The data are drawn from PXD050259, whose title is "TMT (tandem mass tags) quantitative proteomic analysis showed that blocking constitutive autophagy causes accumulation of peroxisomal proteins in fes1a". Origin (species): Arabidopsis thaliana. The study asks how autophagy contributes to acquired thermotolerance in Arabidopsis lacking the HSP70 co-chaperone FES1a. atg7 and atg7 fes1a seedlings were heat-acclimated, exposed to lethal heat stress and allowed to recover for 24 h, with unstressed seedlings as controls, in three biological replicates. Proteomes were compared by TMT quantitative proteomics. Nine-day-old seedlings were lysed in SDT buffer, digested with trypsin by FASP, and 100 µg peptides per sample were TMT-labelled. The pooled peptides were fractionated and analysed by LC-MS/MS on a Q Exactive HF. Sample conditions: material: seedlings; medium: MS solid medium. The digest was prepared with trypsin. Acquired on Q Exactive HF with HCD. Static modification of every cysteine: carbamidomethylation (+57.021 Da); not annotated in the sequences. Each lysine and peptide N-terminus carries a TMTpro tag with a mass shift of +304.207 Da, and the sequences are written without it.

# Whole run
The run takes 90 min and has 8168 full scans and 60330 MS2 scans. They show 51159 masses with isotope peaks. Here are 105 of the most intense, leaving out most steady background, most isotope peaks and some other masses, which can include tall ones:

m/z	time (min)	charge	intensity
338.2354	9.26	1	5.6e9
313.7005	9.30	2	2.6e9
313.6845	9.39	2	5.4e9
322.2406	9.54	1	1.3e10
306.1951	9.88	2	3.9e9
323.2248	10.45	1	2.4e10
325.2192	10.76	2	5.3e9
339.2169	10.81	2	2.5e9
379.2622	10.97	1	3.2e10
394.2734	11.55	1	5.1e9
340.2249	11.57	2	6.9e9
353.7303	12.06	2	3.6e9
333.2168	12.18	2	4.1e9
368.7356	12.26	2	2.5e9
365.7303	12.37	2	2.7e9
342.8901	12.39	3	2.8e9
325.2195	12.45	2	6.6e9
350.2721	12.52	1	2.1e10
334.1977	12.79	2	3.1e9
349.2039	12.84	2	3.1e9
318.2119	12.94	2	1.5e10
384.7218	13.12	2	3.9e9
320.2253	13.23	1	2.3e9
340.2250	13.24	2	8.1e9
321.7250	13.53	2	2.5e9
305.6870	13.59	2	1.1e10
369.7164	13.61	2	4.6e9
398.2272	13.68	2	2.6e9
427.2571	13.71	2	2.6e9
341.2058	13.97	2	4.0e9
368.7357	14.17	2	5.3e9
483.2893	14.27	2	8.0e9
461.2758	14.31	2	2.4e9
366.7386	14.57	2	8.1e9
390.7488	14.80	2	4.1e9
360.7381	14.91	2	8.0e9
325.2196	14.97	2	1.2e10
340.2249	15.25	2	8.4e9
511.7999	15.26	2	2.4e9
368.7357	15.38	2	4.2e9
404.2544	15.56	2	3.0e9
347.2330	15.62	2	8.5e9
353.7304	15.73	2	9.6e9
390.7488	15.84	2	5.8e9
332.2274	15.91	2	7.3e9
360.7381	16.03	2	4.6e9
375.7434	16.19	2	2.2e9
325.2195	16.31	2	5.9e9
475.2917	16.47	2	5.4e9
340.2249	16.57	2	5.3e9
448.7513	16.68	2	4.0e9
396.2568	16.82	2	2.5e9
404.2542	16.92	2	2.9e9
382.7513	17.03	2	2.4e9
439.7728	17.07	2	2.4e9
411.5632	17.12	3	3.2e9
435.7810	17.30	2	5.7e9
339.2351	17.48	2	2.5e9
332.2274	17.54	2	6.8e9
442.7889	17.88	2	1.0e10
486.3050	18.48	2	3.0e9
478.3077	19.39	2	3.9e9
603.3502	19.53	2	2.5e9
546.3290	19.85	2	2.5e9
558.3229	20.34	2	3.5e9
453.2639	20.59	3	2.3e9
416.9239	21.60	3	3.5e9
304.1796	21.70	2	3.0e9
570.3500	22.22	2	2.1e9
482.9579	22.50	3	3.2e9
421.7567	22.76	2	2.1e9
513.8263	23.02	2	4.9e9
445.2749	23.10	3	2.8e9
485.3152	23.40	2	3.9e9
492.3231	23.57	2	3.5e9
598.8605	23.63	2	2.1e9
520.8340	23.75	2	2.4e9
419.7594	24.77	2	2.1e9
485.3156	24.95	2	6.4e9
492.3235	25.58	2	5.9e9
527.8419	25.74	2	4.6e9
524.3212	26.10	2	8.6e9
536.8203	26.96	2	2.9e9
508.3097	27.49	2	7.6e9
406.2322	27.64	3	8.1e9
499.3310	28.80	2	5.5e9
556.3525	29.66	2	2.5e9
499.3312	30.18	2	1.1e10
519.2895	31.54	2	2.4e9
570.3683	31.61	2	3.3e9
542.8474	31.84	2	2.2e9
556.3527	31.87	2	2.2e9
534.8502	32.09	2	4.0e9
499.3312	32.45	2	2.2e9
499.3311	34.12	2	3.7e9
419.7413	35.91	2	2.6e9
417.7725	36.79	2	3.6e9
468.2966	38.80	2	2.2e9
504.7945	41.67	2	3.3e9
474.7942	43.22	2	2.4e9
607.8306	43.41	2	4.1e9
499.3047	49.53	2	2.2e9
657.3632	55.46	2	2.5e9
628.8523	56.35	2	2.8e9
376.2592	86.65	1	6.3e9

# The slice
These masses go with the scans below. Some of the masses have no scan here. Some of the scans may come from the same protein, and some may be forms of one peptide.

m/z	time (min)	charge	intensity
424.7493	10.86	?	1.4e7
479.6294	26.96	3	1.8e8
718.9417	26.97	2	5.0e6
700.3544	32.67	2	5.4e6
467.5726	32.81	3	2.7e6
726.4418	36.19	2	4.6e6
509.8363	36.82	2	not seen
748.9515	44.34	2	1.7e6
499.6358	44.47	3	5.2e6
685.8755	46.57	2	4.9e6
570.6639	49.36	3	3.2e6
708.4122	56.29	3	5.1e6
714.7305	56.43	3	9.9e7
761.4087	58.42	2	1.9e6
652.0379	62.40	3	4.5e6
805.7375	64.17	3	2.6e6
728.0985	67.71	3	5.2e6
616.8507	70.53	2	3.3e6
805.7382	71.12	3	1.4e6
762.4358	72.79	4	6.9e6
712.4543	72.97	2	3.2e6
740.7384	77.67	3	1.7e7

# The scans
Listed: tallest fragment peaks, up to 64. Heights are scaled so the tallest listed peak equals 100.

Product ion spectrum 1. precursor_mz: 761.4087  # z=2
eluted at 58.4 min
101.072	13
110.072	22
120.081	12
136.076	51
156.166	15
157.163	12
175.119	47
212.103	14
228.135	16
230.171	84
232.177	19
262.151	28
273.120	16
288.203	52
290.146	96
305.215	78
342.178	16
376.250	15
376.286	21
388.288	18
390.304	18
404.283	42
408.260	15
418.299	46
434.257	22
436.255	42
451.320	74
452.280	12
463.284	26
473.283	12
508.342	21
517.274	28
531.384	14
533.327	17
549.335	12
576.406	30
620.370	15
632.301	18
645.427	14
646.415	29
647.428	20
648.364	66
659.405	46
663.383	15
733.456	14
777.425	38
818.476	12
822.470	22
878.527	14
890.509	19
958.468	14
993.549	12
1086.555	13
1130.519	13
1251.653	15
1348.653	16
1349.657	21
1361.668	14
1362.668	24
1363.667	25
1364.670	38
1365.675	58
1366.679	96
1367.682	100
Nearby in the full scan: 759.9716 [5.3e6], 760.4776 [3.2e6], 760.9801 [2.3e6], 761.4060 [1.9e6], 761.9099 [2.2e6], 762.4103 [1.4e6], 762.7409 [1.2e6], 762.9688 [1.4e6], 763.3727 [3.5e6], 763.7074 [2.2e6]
Peaks accounted for: 290.146 -> y2, 632.301 -> y5, 1086.555 -> y9, 436.255 -> b1, 549.335 -> b2, 663.383 -> b3, 777.425 -> b4, 890.509 -> b5, 273.120 -> y2-NH3, 408.260 -> a1, 101.072 -> imm Q, 305.215 -> cleaved tag
Likeliest peptide: MINNLVQDRD, probability 99%

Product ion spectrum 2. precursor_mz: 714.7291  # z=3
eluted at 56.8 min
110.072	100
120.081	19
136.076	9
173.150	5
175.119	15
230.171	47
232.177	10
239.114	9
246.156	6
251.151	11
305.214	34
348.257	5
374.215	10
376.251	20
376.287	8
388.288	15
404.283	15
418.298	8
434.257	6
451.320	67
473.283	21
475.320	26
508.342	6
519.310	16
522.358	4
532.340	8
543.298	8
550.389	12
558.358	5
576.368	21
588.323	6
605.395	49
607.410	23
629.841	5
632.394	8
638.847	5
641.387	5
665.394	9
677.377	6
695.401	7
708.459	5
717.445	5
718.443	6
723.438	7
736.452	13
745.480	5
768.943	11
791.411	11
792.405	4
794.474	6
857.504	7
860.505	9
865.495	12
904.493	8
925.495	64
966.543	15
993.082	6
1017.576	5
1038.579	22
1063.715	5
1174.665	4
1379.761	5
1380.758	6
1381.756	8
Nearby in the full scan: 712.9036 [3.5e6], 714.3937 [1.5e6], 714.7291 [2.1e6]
Peaks accounted for: none made
Likeliest peptide: no reliable match

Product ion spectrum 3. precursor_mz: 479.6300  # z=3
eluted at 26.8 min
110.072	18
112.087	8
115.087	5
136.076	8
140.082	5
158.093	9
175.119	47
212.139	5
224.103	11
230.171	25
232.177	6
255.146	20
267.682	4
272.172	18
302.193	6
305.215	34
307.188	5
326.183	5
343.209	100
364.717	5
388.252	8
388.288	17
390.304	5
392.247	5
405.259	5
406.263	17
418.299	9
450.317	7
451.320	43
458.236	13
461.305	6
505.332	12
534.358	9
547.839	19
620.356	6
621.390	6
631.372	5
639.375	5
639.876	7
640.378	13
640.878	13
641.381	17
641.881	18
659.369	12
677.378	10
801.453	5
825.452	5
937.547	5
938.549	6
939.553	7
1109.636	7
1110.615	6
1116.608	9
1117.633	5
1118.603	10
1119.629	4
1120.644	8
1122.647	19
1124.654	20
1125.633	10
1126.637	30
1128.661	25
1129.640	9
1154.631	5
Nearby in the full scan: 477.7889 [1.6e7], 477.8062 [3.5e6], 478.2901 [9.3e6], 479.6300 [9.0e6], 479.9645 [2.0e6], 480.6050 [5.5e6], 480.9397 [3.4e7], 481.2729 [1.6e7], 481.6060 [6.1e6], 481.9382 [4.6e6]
Peaks accounted for: 175.119 -> y1, 272.172 -> y2, 343.209 -> y3, 458.236 -> y4, 418.299 -> b1, 547.839 -> b4++, 158.093 -> y1-NH3, 255.146 -> y2-NH3, 326.183 -> y3-NH3, 390.304 -> a1, 659.369 -> int KED-H2O, 677.378 -> int KED, 112.087 -> imm R-NH3, 305.215 -> cleaved tag
Likeliest peptide: IKEDAPR, probability 99%

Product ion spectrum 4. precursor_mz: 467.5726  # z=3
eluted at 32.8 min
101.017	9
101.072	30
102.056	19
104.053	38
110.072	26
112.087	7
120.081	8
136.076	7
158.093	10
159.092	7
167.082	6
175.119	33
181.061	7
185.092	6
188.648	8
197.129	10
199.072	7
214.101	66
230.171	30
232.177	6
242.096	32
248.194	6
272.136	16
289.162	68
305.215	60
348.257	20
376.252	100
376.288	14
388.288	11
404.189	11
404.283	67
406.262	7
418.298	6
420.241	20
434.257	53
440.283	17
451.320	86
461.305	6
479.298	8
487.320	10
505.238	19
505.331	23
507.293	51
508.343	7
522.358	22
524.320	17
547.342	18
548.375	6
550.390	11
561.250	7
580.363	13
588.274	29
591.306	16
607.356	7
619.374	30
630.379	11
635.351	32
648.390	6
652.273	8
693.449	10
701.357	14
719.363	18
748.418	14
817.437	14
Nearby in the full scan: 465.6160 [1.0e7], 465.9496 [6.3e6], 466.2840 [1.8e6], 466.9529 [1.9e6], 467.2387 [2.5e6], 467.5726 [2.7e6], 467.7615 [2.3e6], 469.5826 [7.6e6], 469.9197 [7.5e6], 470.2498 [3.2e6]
Peaks accounted for: 175.119 -> y1, 289.162 -> y2, 404.189 -> y3, 505.238 -> y4, 652.273 -> y5, 376.252 -> b1, 507.293 -> b2, 635.351 -> b3, 158.093 -> y1-NH3, 272.136 -> y2-NH3, 588.274 -> y5-CH4SO, 701.357 -> y6-CH4SO, 348.257 -> a1, 479.298 -> a2, 607.356 -> a3, 101.072 -> imm Q, 104.053 -> imm M, 112.087 -> imm R-NH3, 305.215 -> cleaved tag
Likeliest peptide: AMQLM[Oxidation]TDNR picked at isotope +1, probability 99%

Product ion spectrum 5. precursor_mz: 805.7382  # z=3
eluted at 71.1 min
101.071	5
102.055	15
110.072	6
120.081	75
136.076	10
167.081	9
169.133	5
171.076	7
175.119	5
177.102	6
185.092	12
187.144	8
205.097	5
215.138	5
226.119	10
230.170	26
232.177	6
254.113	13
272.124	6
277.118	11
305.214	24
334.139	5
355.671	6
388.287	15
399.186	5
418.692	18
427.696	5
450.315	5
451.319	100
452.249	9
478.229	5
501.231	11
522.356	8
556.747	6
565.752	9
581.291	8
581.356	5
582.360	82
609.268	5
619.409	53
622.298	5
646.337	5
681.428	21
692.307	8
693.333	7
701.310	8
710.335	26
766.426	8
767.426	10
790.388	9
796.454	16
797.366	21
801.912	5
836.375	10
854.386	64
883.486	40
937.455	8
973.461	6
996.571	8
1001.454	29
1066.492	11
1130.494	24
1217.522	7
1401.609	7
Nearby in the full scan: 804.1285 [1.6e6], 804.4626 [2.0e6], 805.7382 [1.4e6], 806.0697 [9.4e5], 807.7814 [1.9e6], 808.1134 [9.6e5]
Peaks accounted for: 451.319 -> y1, 582.360 -> y2, 681.428 -> y3, 796.454 -> y4, 883.486 -> y5, 996.571 -> y6, 452.249 -> b1, 581.291 -> b2, 710.335 -> b3, 797.366 -> b4, 854.386 -> b5, 1001.454 -> b6, 1130.494 -> b7, 1217.522 -> b8, 646.337 -> b3-CH4SO, 790.388 -> b5-CH4SO, 836.375 -> b5-H2O, 937.455 -> b6-CH4SO, 1066.492 -> b7-CH4SO, 1401.609 -> b10-H2O, 973.461 -> a6, 177.102 -> int GF-CO, 187.144 -> int TI-CO, 205.097 -> int GF, 215.138 -> int TI, 277.118 -> int FE, 334.139 -> int GFE, 102.055 -> imm E, 120.081 -> imm F, 305.214 -> cleaved tag
Likeliest peptide: M[Oxidation]EESGFESTTISDVMK, probability 99%

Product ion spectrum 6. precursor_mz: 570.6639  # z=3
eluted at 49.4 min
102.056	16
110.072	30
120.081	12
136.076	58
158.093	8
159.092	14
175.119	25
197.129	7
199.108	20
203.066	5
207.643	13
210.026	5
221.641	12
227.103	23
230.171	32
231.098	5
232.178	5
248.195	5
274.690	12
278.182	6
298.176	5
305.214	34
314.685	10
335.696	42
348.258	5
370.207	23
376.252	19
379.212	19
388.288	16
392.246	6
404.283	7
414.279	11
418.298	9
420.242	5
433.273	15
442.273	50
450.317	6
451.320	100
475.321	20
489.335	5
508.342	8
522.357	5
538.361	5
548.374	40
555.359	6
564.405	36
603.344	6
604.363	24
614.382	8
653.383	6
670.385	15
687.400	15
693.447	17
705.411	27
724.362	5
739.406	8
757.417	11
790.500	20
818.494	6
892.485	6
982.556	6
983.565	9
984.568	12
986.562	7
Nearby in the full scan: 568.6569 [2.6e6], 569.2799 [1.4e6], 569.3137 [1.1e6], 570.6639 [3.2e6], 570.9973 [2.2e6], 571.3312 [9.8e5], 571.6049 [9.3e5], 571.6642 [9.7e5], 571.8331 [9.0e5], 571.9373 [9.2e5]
Peaks accounted for: 451.320 -> y1, 564.405 -> y2, 693.447 -> y3, 790.500 -> y4, 442.273 -> b1, 221.641 -> b1++, 555.359 -> b2, 278.182 -> b2++, 670.385 -> b3, 335.696 -> b3++, 757.417 -> b4, 379.212 -> b4++, 739.406 -> b4-H2O, 370.207 -> b4-H2O++, 414.279 -> a1, 199.108 -> int PE-CO, 203.066 -> int DS, 227.103 -> int PE, 102.056 -> imm E, 110.072 -> imm H, 136.076 -> imm Y, 305.214 -> cleaved tag
Likeliest peptide: HLDSYPELK, probability 99%

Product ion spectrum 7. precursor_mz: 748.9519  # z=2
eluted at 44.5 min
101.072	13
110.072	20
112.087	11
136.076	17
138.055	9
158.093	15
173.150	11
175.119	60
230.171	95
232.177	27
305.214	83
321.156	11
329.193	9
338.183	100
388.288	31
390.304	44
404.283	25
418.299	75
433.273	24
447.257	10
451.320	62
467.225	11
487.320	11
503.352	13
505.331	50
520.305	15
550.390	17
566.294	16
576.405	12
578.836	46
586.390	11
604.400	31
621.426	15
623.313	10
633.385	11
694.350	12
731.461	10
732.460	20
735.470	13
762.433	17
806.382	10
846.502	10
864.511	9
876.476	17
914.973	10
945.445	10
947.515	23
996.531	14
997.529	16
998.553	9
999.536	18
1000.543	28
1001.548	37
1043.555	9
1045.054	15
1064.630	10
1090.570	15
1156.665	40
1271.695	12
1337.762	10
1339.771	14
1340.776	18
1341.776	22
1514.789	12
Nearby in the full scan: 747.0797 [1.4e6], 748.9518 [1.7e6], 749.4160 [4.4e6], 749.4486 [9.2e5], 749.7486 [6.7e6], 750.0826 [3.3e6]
Peaks accounted for: 451.320 -> y1, 550.390 -> y2, 621.426 -> y3, 735.470 -> y4, 864.511 -> y5, 1064.630 -> y7, 433.273 -> b1, 520.305 -> b2, 633.385 -> b3, 762.433 -> b4, 876.476 -> b5, 947.515 -> b6, 604.400 -> y3-NH3, 846.502 -> y5-H2O, 101.072 -> imm Q, 305.214 -> cleaved tag
Likeliest peptide: QSLENAVK, probability 99%
Likely co-fragmented peptide: ISVQNEDGTKVEYR (3+), giving 175.119 -> y1, 338.183 -> y2, 467.225 -> y3, 505.331 -> b2, 566.294 -> y4, 732.460 -> b4, 1090.570 -> b7, 1156.665 -> y7, 1271.695 -> y8

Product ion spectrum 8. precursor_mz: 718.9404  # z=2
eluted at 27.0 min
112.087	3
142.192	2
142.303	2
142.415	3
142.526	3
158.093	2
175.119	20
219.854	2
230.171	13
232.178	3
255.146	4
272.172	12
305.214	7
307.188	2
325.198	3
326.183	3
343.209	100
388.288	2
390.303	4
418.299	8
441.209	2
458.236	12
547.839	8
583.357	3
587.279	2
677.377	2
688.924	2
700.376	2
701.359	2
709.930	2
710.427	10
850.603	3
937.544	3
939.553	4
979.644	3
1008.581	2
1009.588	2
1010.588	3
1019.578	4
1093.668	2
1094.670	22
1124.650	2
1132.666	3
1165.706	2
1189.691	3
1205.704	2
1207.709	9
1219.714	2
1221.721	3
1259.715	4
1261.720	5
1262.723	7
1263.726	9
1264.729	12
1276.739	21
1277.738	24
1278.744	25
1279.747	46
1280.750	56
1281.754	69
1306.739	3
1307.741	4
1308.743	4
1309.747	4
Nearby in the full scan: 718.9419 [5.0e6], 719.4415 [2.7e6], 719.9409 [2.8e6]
Same neutral mass as scan 3, in a different charge state and at about the same time. The peaks in common include scan 3's b1, b4++, y1, y2, y3 and y4.
Peaks accounted for: 175.119 -> y1, 272.172 -> y2, 343.209 -> y3, 458.236 -> y4, 587.279 -> y5, 1019.578 -> y6, 418.299 -> b1, 850.603 -> b2, 979.644 -> b3, 1094.670 -> b4, 547.839 -> b4++, 1165.706 -> b5, 583.357 -> b5++, 158.093 -> y1-NH3, 255.146 -> y2-NH3, 325.198 -> y3-H2O, 326.183 -> y3-NH3, 441.209 -> y4-NH3, 390.303 -> a1, 709.930 -> prec-H2O++, 710.427 -> prec-NH3++, 677.377 -> int KED, 112.087 -> imm R-NH3, 305.214 -> cleaved tag
Likeliest peptide: IKEDAPR, probability 99%

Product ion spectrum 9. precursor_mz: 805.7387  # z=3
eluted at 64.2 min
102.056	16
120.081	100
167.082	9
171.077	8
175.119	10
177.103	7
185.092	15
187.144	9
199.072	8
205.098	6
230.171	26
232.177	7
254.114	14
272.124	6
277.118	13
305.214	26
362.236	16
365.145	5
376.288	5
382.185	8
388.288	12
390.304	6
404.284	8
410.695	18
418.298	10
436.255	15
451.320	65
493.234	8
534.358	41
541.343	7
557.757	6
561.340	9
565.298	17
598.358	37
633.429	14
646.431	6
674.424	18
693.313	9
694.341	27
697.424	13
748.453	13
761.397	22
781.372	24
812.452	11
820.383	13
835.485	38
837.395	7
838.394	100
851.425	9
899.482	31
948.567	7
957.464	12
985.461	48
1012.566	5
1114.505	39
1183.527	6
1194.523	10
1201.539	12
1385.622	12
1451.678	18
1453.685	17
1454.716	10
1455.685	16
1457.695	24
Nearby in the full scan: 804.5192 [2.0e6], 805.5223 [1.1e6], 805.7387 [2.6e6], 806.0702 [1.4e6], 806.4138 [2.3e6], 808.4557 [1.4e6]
Peaks accounted for: 451.320 -> y1, 598.358 -> y2, 697.424 -> y3, 812.452 -> y4, 899.482 -> y5, 1012.566 -> y6, 436.255 -> b1, 565.298 -> b2, 694.341 -> b3, 781.372 -> b4, 838.394 -> b5, 985.461 -> b6, 1114.505 -> b7, 1201.539 -> b8, 534.358 -> y2-CH4SO, 633.429 -> y3-CH4SO, 748.453 -> y4-CH4SO, 835.485 -> y5-CH4SO, 948.567 -> y6-CH4SO, 820.383 -> b5-H2O, 1183.527 -> b8-H2O, 1385.622 -> b10-H2O, 957.464 -> a6, 177.103 -> int GF-CO, 205.098 -> int GF, 277.118 -> int FE, 102.056 -> imm E, 120.081 -> imm F, 305.214 -> cleaved tag
Likeliest peptide: MEESGFESTTISDVM[Oxidation]K, probability 99%

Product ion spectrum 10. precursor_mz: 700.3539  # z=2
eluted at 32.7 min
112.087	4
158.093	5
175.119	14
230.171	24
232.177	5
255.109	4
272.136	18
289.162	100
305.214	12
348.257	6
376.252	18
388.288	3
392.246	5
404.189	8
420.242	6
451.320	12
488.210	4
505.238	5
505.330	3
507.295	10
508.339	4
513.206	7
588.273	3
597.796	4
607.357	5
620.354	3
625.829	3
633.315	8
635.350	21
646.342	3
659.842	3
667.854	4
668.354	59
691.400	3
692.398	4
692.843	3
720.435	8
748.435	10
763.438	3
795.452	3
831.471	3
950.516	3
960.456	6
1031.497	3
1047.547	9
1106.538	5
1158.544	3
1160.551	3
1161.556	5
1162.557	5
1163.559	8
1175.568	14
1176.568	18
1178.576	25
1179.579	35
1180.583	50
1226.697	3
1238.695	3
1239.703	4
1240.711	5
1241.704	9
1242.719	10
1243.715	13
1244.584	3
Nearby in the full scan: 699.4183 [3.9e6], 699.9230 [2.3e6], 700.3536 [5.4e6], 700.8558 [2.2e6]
Peaks accounted for: 175.119 -> y1, 289.162 -> y2, 404.189 -> y3, 505.238 -> y4, 376.252 -> b1, 507.295 -> b2, 635.350 -> b3, 748.435 -> b4, 158.093 -> y1-NH3, 272.136 -> y2-NH3, 488.210 -> y4-NH3, 588.273 -> y5-CH4SO, 960.456 -> y8-CH4SO, 831.471 -> b5-CH4SO, 1047.547 -> b7-CH4SO, 348.257 -> a1, 607.357 -> a3, 720.435 -> a4, 668.354 -> prec-CH4SO++, 112.087 -> imm R-NH3, 305.214 -> cleaved tag
Likeliest peptide: AMQLM[Oxidation]TDNR, probability 99%

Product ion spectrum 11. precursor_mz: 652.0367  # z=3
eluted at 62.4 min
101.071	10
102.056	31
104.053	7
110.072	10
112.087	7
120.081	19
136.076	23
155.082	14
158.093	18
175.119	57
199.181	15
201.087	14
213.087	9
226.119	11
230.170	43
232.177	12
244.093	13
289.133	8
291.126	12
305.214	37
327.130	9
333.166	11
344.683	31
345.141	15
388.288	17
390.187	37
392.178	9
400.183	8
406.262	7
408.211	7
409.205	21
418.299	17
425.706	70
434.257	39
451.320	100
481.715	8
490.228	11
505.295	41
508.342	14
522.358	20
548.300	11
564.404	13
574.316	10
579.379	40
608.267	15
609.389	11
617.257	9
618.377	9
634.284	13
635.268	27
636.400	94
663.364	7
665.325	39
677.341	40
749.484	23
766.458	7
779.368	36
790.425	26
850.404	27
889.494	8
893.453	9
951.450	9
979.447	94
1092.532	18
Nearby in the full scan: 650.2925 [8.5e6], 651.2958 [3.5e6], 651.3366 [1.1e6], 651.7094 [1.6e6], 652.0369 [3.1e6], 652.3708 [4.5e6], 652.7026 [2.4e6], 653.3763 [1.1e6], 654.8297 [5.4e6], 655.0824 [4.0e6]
Peaks accounted for: 451.320 -> y1, 522.358 -> y2, 579.379 -> y3, 636.400 -> y4, 749.484 -> y5, 434.257 -> b1, 505.295 -> b2, 665.325 -> b3, 779.368 -> b4, 850.404 -> b5, 979.447 -> b6, 1092.532 -> b7, 406.262 -> a1, 951.450 -> a6, 102.056 -> imm E, 305.214 -> cleaved tag
Likeliest peptide: EACNAEILIGGAK, probability 99%

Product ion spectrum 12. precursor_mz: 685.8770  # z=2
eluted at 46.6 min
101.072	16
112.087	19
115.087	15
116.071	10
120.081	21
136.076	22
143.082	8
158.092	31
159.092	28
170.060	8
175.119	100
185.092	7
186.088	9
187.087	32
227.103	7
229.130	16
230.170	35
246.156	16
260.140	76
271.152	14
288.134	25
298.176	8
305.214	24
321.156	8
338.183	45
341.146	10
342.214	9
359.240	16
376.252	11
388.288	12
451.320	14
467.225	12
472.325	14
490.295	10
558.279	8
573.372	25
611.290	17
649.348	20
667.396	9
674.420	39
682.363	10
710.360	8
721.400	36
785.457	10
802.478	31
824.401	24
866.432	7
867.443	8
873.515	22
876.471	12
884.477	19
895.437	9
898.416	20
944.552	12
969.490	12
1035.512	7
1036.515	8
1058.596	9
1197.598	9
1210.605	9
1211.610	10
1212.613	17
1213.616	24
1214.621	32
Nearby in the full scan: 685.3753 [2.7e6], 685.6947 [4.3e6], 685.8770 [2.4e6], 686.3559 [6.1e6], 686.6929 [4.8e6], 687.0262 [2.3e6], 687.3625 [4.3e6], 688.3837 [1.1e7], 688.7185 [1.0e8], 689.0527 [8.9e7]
Peaks accounted for: 175.119 -> y1, 246.156 -> y2, 721.400 -> y6, 649.348 -> b3, 876.471 -> b5, 158.092 -> y1-NH3, 229.130 -> y2-NH3, 101.072 -> imm Q, 112.087 -> imm R-NH3, 120.081 -> imm F, 305.214 -> cleaved tag
Likeliest peptide: TQDLNFTAR picked at isotope +1, probability 60%

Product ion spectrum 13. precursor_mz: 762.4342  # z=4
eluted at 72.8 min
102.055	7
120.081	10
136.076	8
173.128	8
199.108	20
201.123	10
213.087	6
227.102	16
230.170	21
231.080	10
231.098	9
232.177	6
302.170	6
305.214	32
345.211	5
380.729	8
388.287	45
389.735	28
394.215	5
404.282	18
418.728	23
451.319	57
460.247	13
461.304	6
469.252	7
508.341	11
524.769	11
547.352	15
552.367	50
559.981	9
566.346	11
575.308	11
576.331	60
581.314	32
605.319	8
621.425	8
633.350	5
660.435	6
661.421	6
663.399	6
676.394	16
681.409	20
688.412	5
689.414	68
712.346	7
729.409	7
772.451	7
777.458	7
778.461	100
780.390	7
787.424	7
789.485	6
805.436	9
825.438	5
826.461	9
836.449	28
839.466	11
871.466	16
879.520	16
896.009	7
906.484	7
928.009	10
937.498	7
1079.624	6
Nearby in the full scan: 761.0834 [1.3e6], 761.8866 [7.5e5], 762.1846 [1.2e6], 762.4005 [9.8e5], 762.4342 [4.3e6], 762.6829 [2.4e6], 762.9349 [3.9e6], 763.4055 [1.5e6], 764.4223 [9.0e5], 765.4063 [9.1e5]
Peaks accounted for: 451.319 -> y1, 552.367 -> y2, 681.409 -> y3, 778.461 -> y4, 389.735 -> y4++, 1079.624 -> y7, 404.282 -> b1, 461.304 -> b2, 576.331 -> b3, 689.414 -> b4, 836.449 -> b5, 937.498 -> b6, 871.466 -> b10++, 928.009 -> b11++, 663.399 -> y3-H2O, 380.729 -> y4-H2O++, 772.451 -> b5-CH4SO, 661.421 -> a4, 173.128 -> int TV-CO, 199.108 -> int TP, 201.123 -> int TV, 213.087 -> int TE-H2O, 227.102 -> int PE, 231.098 -> int TE, 302.170 -> int TVT, 547.352 -> int NK, 660.435 -> int NKL, 676.394 -> int ENK, 805.436 -> int EENK, 102.055 -> imm E, 305.214 -> cleaved tag
Likeliest peptide: VGDIM[Oxidation]TEENKLITVTPETK, probability 99%

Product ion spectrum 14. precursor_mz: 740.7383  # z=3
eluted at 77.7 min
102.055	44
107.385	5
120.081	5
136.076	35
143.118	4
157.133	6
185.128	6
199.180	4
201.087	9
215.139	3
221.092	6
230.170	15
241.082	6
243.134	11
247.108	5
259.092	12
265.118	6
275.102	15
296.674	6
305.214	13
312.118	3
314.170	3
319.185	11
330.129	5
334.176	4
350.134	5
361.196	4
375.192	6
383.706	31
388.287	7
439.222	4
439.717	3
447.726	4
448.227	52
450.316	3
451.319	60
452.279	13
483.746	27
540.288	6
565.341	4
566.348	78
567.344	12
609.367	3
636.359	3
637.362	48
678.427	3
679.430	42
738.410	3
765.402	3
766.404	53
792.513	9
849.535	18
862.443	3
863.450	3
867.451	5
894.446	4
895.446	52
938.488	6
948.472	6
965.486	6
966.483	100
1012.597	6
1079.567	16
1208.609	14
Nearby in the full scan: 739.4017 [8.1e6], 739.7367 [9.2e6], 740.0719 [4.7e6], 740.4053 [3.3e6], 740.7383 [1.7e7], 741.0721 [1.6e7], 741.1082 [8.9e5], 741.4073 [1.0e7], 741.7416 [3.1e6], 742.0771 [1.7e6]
Peaks accounted for: 451.319 -> y1, 566.348 -> y2, 679.430 -> y3, 792.513 -> y4, 849.535 -> y5, 1012.597 -> y6, 452.279 -> b1, 637.362 -> b3, 766.404 -> b4, 895.446 -> b5, 966.483 -> b6, 1079.567 -> b7, 1208.609 -> b8, 948.472 -> b6-H2O, 609.367 -> a3, 738.410 -> a4, 867.451 -> a5, 938.488 -> a6, 157.133 -> int AI-CO, 185.128 -> int AI, 201.087 -> int AE, 215.139 -> int IE-CO, 221.092 -> int YG, 241.082 -> int EE-H2O, 243.134 -> int IE, 259.092 -> int EE, 312.118 -> int AEE-H2O, 314.170 -> int EAI, 330.129 -> int AEE, 334.176 -> int YGL, 350.134 -> int EYG, 102.055 -> imm E, 120.081 -> imm F, 136.076 -> imm Y, 305.214 -> cleaved tag
Likeliest peptide: FNAEEAIEYGLIDK, probability 99%

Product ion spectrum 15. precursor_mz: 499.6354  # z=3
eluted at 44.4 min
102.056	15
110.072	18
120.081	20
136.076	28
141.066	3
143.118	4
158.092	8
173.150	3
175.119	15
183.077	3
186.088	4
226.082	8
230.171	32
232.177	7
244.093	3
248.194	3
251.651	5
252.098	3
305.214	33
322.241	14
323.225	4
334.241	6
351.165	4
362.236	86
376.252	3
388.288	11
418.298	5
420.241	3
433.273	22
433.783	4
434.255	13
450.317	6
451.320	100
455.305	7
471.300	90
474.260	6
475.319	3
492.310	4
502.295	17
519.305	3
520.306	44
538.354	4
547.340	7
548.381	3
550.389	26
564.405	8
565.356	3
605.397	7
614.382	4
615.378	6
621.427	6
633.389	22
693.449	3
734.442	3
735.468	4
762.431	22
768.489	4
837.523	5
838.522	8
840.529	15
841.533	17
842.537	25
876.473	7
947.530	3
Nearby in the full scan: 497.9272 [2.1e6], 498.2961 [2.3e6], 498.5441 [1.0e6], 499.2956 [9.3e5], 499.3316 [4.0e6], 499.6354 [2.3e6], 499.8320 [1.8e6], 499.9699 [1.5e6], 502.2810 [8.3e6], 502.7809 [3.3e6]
Same neutral mass as scan 7, in a different charge state and at about the same time. Shared peaks include that scan's b2, b3, b4, b5, y1, y2, y3 and y4.
Peaks accounted for: 451.320 -> y1, 550.389 -> y2, 621.427 -> y3, 735.468 -> y4, 433.273 -> b1, 520.306 -> b2, 633.389 -> b3, 762.431 -> b4, 876.473 -> b5, 502.295 -> b2-H2O, 615.378 -> b3-H2O, 492.310 -> a2, 605.397 -> a3, 734.442 -> a4, 102.056 -> imm E, 305.214 -> cleaved tag
Likeliest peptide: QSLENAVK, probability 99%

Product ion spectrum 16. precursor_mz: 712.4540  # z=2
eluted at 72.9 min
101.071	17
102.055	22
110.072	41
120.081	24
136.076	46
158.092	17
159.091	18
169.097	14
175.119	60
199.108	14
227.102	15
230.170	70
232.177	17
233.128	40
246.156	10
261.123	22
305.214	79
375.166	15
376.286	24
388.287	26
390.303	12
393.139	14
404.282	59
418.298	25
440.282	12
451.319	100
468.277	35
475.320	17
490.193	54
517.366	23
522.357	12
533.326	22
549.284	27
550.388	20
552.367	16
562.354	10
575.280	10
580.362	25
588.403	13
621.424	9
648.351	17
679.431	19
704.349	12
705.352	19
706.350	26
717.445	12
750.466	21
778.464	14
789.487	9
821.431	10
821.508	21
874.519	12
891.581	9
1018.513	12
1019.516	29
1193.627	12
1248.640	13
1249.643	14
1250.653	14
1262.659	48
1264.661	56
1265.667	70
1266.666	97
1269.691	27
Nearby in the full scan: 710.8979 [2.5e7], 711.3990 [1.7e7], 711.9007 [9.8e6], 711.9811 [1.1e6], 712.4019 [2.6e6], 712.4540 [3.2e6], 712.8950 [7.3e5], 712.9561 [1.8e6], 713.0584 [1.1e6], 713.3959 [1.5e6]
Peaks accounted for: 451.319 -> y1, 550.388 -> y2, 891.581 -> y5, 404.282 -> b1, 533.326 -> b2, 874.519 -> b5, 376.286 -> a1, 102.055 -> imm E, 305.214 -> cleaved tag
Likeliest peptide: VEELVVK, probability 60%

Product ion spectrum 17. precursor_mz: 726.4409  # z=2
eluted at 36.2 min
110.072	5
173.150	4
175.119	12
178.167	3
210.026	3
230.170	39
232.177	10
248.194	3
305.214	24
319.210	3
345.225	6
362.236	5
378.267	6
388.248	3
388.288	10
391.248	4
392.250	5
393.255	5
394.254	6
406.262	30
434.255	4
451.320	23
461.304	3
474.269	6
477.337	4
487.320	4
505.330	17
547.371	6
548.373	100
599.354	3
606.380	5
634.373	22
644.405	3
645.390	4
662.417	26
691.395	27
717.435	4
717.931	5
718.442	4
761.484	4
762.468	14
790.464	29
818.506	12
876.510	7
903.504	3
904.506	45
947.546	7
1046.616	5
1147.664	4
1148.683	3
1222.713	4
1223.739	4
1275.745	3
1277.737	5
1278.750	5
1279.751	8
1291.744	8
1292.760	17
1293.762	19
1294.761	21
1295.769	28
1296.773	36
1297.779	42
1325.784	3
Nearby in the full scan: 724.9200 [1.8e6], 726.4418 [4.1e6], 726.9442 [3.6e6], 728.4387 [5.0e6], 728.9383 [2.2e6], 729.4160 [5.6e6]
Peaks accounted for: 451.320 -> y1, 548.373 -> y2, 662.417 -> y3, 761.484 -> y4, 818.506 -> y5, 947.546 -> y6, 1046.616 -> y7, 406.262 -> b1, 505.330 -> b2, 634.373 -> b3, 691.395 -> b4, 790.464 -> b5, 904.506 -> b6, 644.405 -> y3-H2O, 645.390 -> y3-NH3, 487.320 -> b2-H2O, 378.267 -> a1, 477.337 -> a2, 606.380 -> a3, 762.468 -> a5, 876.510 -> a6, 717.435 -> prec-H2O++, 717.931 -> prec-NH3++, 305.214 -> cleaved tag
Likeliest peptide: TVEGVNPK, probability 99%

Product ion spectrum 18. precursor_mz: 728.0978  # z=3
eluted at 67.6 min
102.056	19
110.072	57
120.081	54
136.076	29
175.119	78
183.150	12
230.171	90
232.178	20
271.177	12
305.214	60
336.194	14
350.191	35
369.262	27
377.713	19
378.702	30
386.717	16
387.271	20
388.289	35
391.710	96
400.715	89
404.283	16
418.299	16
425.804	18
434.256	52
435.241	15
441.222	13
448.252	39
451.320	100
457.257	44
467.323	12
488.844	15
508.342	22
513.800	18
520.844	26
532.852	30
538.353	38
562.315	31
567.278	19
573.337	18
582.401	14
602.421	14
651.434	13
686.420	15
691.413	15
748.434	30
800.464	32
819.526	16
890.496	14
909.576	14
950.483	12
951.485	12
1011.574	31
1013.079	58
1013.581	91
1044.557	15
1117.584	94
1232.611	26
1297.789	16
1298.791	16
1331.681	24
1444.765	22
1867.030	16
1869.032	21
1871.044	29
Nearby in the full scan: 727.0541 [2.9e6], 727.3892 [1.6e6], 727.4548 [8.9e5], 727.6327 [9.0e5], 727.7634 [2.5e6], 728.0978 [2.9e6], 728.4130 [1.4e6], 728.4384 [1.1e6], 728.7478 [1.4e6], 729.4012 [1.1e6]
Peaks accounted for: 175.119 -> y1, 387.271 -> y3, 573.337 -> y5, 686.420 -> y6, 800.464 -> y7, 1117.584 -> y10, 1232.611 -> y11, 1331.681 -> y12, 1444.765 -> y13, 369.262 -> b1++, 425.804 -> b2++, 532.852 -> b4++, 691.413 -> b7++, 748.434 -> b8++, 271.177 -> y2-NH3, 102.056 -> imm E, 305.214 -> cleaved tag
Likeliest peptide: KIVDSTENLGEVLR picked at isotope +1, probability 99%

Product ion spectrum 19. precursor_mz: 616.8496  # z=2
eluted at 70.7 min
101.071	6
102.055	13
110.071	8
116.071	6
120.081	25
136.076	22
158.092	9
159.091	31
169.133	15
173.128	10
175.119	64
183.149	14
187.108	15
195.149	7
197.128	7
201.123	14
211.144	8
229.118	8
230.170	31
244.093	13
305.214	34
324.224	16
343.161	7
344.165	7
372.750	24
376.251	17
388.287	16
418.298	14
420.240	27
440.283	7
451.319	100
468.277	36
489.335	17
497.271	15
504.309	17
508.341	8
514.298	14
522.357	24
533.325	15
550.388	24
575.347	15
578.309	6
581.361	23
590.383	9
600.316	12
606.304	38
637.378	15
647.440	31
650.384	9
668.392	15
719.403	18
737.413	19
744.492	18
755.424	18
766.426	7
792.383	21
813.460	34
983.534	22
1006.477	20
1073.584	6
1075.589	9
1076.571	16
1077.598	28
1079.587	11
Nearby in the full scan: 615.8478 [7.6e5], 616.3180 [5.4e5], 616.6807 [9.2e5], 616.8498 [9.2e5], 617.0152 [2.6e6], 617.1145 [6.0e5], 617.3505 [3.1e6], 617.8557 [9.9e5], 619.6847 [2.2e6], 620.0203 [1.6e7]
Peaks accounted for: 175.119 -> y1, 514.298 -> y4, 813.460 -> y6, 420.240 -> b1, 533.325 -> b2, 719.403 -> b3, 158.092 -> y1-NH3, 497.271 -> y4-NH3, 102.055 -> imm E, 159.091 -> imm W, 305.214 -> cleaved tag
Likeliest peptide: DLWPIER, probability 45%
Likely co-fragmented peptide: DGEWVDVPPVK (3+), giving 451.319 -> y1, 550.388 -> y2, 606.304 -> b3, 647.440 -> y3, 744.492 -> y4, 792.383 -> b4, 1006.477 -> b6

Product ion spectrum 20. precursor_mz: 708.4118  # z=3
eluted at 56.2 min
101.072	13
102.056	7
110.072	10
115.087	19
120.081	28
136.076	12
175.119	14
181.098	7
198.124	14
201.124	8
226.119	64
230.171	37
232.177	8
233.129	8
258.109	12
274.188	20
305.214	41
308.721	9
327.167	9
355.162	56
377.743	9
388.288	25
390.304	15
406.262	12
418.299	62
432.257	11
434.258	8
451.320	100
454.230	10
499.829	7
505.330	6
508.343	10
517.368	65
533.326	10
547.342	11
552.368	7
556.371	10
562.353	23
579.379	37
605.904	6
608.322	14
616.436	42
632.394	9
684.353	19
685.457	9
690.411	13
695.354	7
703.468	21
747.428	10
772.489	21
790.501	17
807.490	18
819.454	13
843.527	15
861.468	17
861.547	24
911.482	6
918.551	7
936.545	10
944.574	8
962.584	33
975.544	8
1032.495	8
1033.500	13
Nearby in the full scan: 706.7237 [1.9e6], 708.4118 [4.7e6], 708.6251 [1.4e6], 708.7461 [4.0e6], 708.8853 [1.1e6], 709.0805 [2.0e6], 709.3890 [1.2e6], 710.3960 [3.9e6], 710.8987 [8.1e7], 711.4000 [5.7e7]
Peaks accounted for: 451.320 -> y1, 579.379 -> y2, 807.490 -> y4, 418.299 -> b1, 517.368 -> b2, 616.436 -> b3, 703.468 -> b4, 790.501 -> b5, 962.584 -> b7, 562.353 -> y2-NH3, 690.411 -> y3-H2O, 685.457 -> b4-H2O, 772.489 -> b5-H2O, 843.527 -> b6-H2O, 944.574 -> b7-H2O, 390.304 -> a1, 198.124 -> int PQ-CO, 226.119 -> int PQ, 258.109 -> int QE, 327.167 -> int TPQ, 355.162 -> int PQE, 454.230 -> int PQEV, 101.072 -> imm Q, 102.056 -> imm E, 305.214 -> cleaved tag
Likeliest peptide: LVVSSATPQEVEQK, probability 99%

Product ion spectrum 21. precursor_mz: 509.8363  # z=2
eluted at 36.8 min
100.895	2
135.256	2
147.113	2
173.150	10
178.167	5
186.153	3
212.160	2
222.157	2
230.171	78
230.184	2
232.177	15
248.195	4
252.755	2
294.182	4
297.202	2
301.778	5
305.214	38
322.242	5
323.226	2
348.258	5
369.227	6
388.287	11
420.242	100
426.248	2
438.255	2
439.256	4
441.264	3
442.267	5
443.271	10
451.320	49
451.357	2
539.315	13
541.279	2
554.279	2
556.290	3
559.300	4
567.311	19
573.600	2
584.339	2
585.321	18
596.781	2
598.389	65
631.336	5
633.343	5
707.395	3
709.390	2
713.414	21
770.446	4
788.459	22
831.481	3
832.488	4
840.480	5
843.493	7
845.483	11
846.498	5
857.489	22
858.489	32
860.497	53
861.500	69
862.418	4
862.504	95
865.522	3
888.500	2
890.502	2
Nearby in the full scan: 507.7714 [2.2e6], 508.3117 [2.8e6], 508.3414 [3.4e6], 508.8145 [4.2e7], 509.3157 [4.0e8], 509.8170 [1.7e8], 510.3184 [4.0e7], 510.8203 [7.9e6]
Peaks accounted for: none made
Likeliest peptide: no reliable match

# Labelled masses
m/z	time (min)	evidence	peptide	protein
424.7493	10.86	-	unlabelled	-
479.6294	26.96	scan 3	IKEDAPR	CLPR2
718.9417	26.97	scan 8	IKEDAPR	CLPR2
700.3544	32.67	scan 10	AMQLM[Oxidation]TDNR	chorismate mutase (A0A7G2FDR8)
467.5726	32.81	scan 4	AMQLM[Oxidation]TDNR picked at isotope +1	chorismate mutase (A0A7G2FDR8)
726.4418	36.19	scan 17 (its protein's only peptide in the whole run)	TVEGVNPK	Ribosomal protein L7Ae/L30e/S12e/Gadd45 family protein (F4JRD3) (rests on one peptide)
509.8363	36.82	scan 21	unlabelled	-
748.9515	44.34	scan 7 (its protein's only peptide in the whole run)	QSLENAVK	A3G2XYLT (rests on one peptide)
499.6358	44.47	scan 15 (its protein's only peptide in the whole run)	QSLENAVK	A3G2XYLT (rests on one peptide)
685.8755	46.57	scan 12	TQDLNFTAR picked at isotope +1 (uncertain)	-
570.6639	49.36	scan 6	HLDSYPELK	LCY1
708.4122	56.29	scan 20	LVVSSATPQEVEQK	chorismate mutase (A0A7G2FDR8)
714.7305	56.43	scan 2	unlabelled	-
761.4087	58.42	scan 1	MINNLVQDRD	LCY1
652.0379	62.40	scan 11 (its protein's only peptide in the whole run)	EACNAEILIGGAK	3'-5' exonuclease domain-containing protein / K homology domain-containing protein / KH domain-containing protein (A0A5S9X1J1) (rests on one peptide)
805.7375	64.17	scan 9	MEESGFESTTISDVM[Oxidation]K	chorismate mutase (A0A7G2FDR8)
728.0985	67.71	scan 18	KIVDSTENLGEVLR picked at isotope +1	chorismate mutase (A0A7G2FDR8) (or a close relative)
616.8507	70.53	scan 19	DLWPIER (only a guess)	LCY1, if the peptide is right
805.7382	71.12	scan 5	M[Oxidation]EESGFESTTISDVMK	chorismate mutase (A0A7G2FDR8)
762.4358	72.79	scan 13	VGDIM[Oxidation]TEENKLITVTPETK	chorismate mutase (A0A7G2FDR8)
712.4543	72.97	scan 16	VEELVVK (uncertain)	OST1A, if the peptide is right
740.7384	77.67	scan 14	FNAEEAIEYGLIDK	CLPR2

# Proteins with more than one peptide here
- Scans 1 and 6: 2 peptides of Lycopene beta cyclase, chloroplastic (LCY1, Q38933). These scans cover residues 265-273 and 492-501 of its 501 residues. Scan 19 may belong here too.
- Scans 3, 8 and 14: 2 peptides of ATP-dependent Clp protease proteolytic subunit-related protein 2, chloroplastic (CLPR2, Q9XJ36). These scans cover residues 245-258 and 265-271 of its 279 residues.
- Scans 4, 5, 9, 10, 13, 18 and 20: 5 peptides of chorismate mutase (AT9943_LOCUS18837, A0A7G2FDR8). These scans cover residues 327-342, 412-430, 434-442, 563-576 and 723-736 of its 1133 residues. 1 of the peptides could also come from a close relative.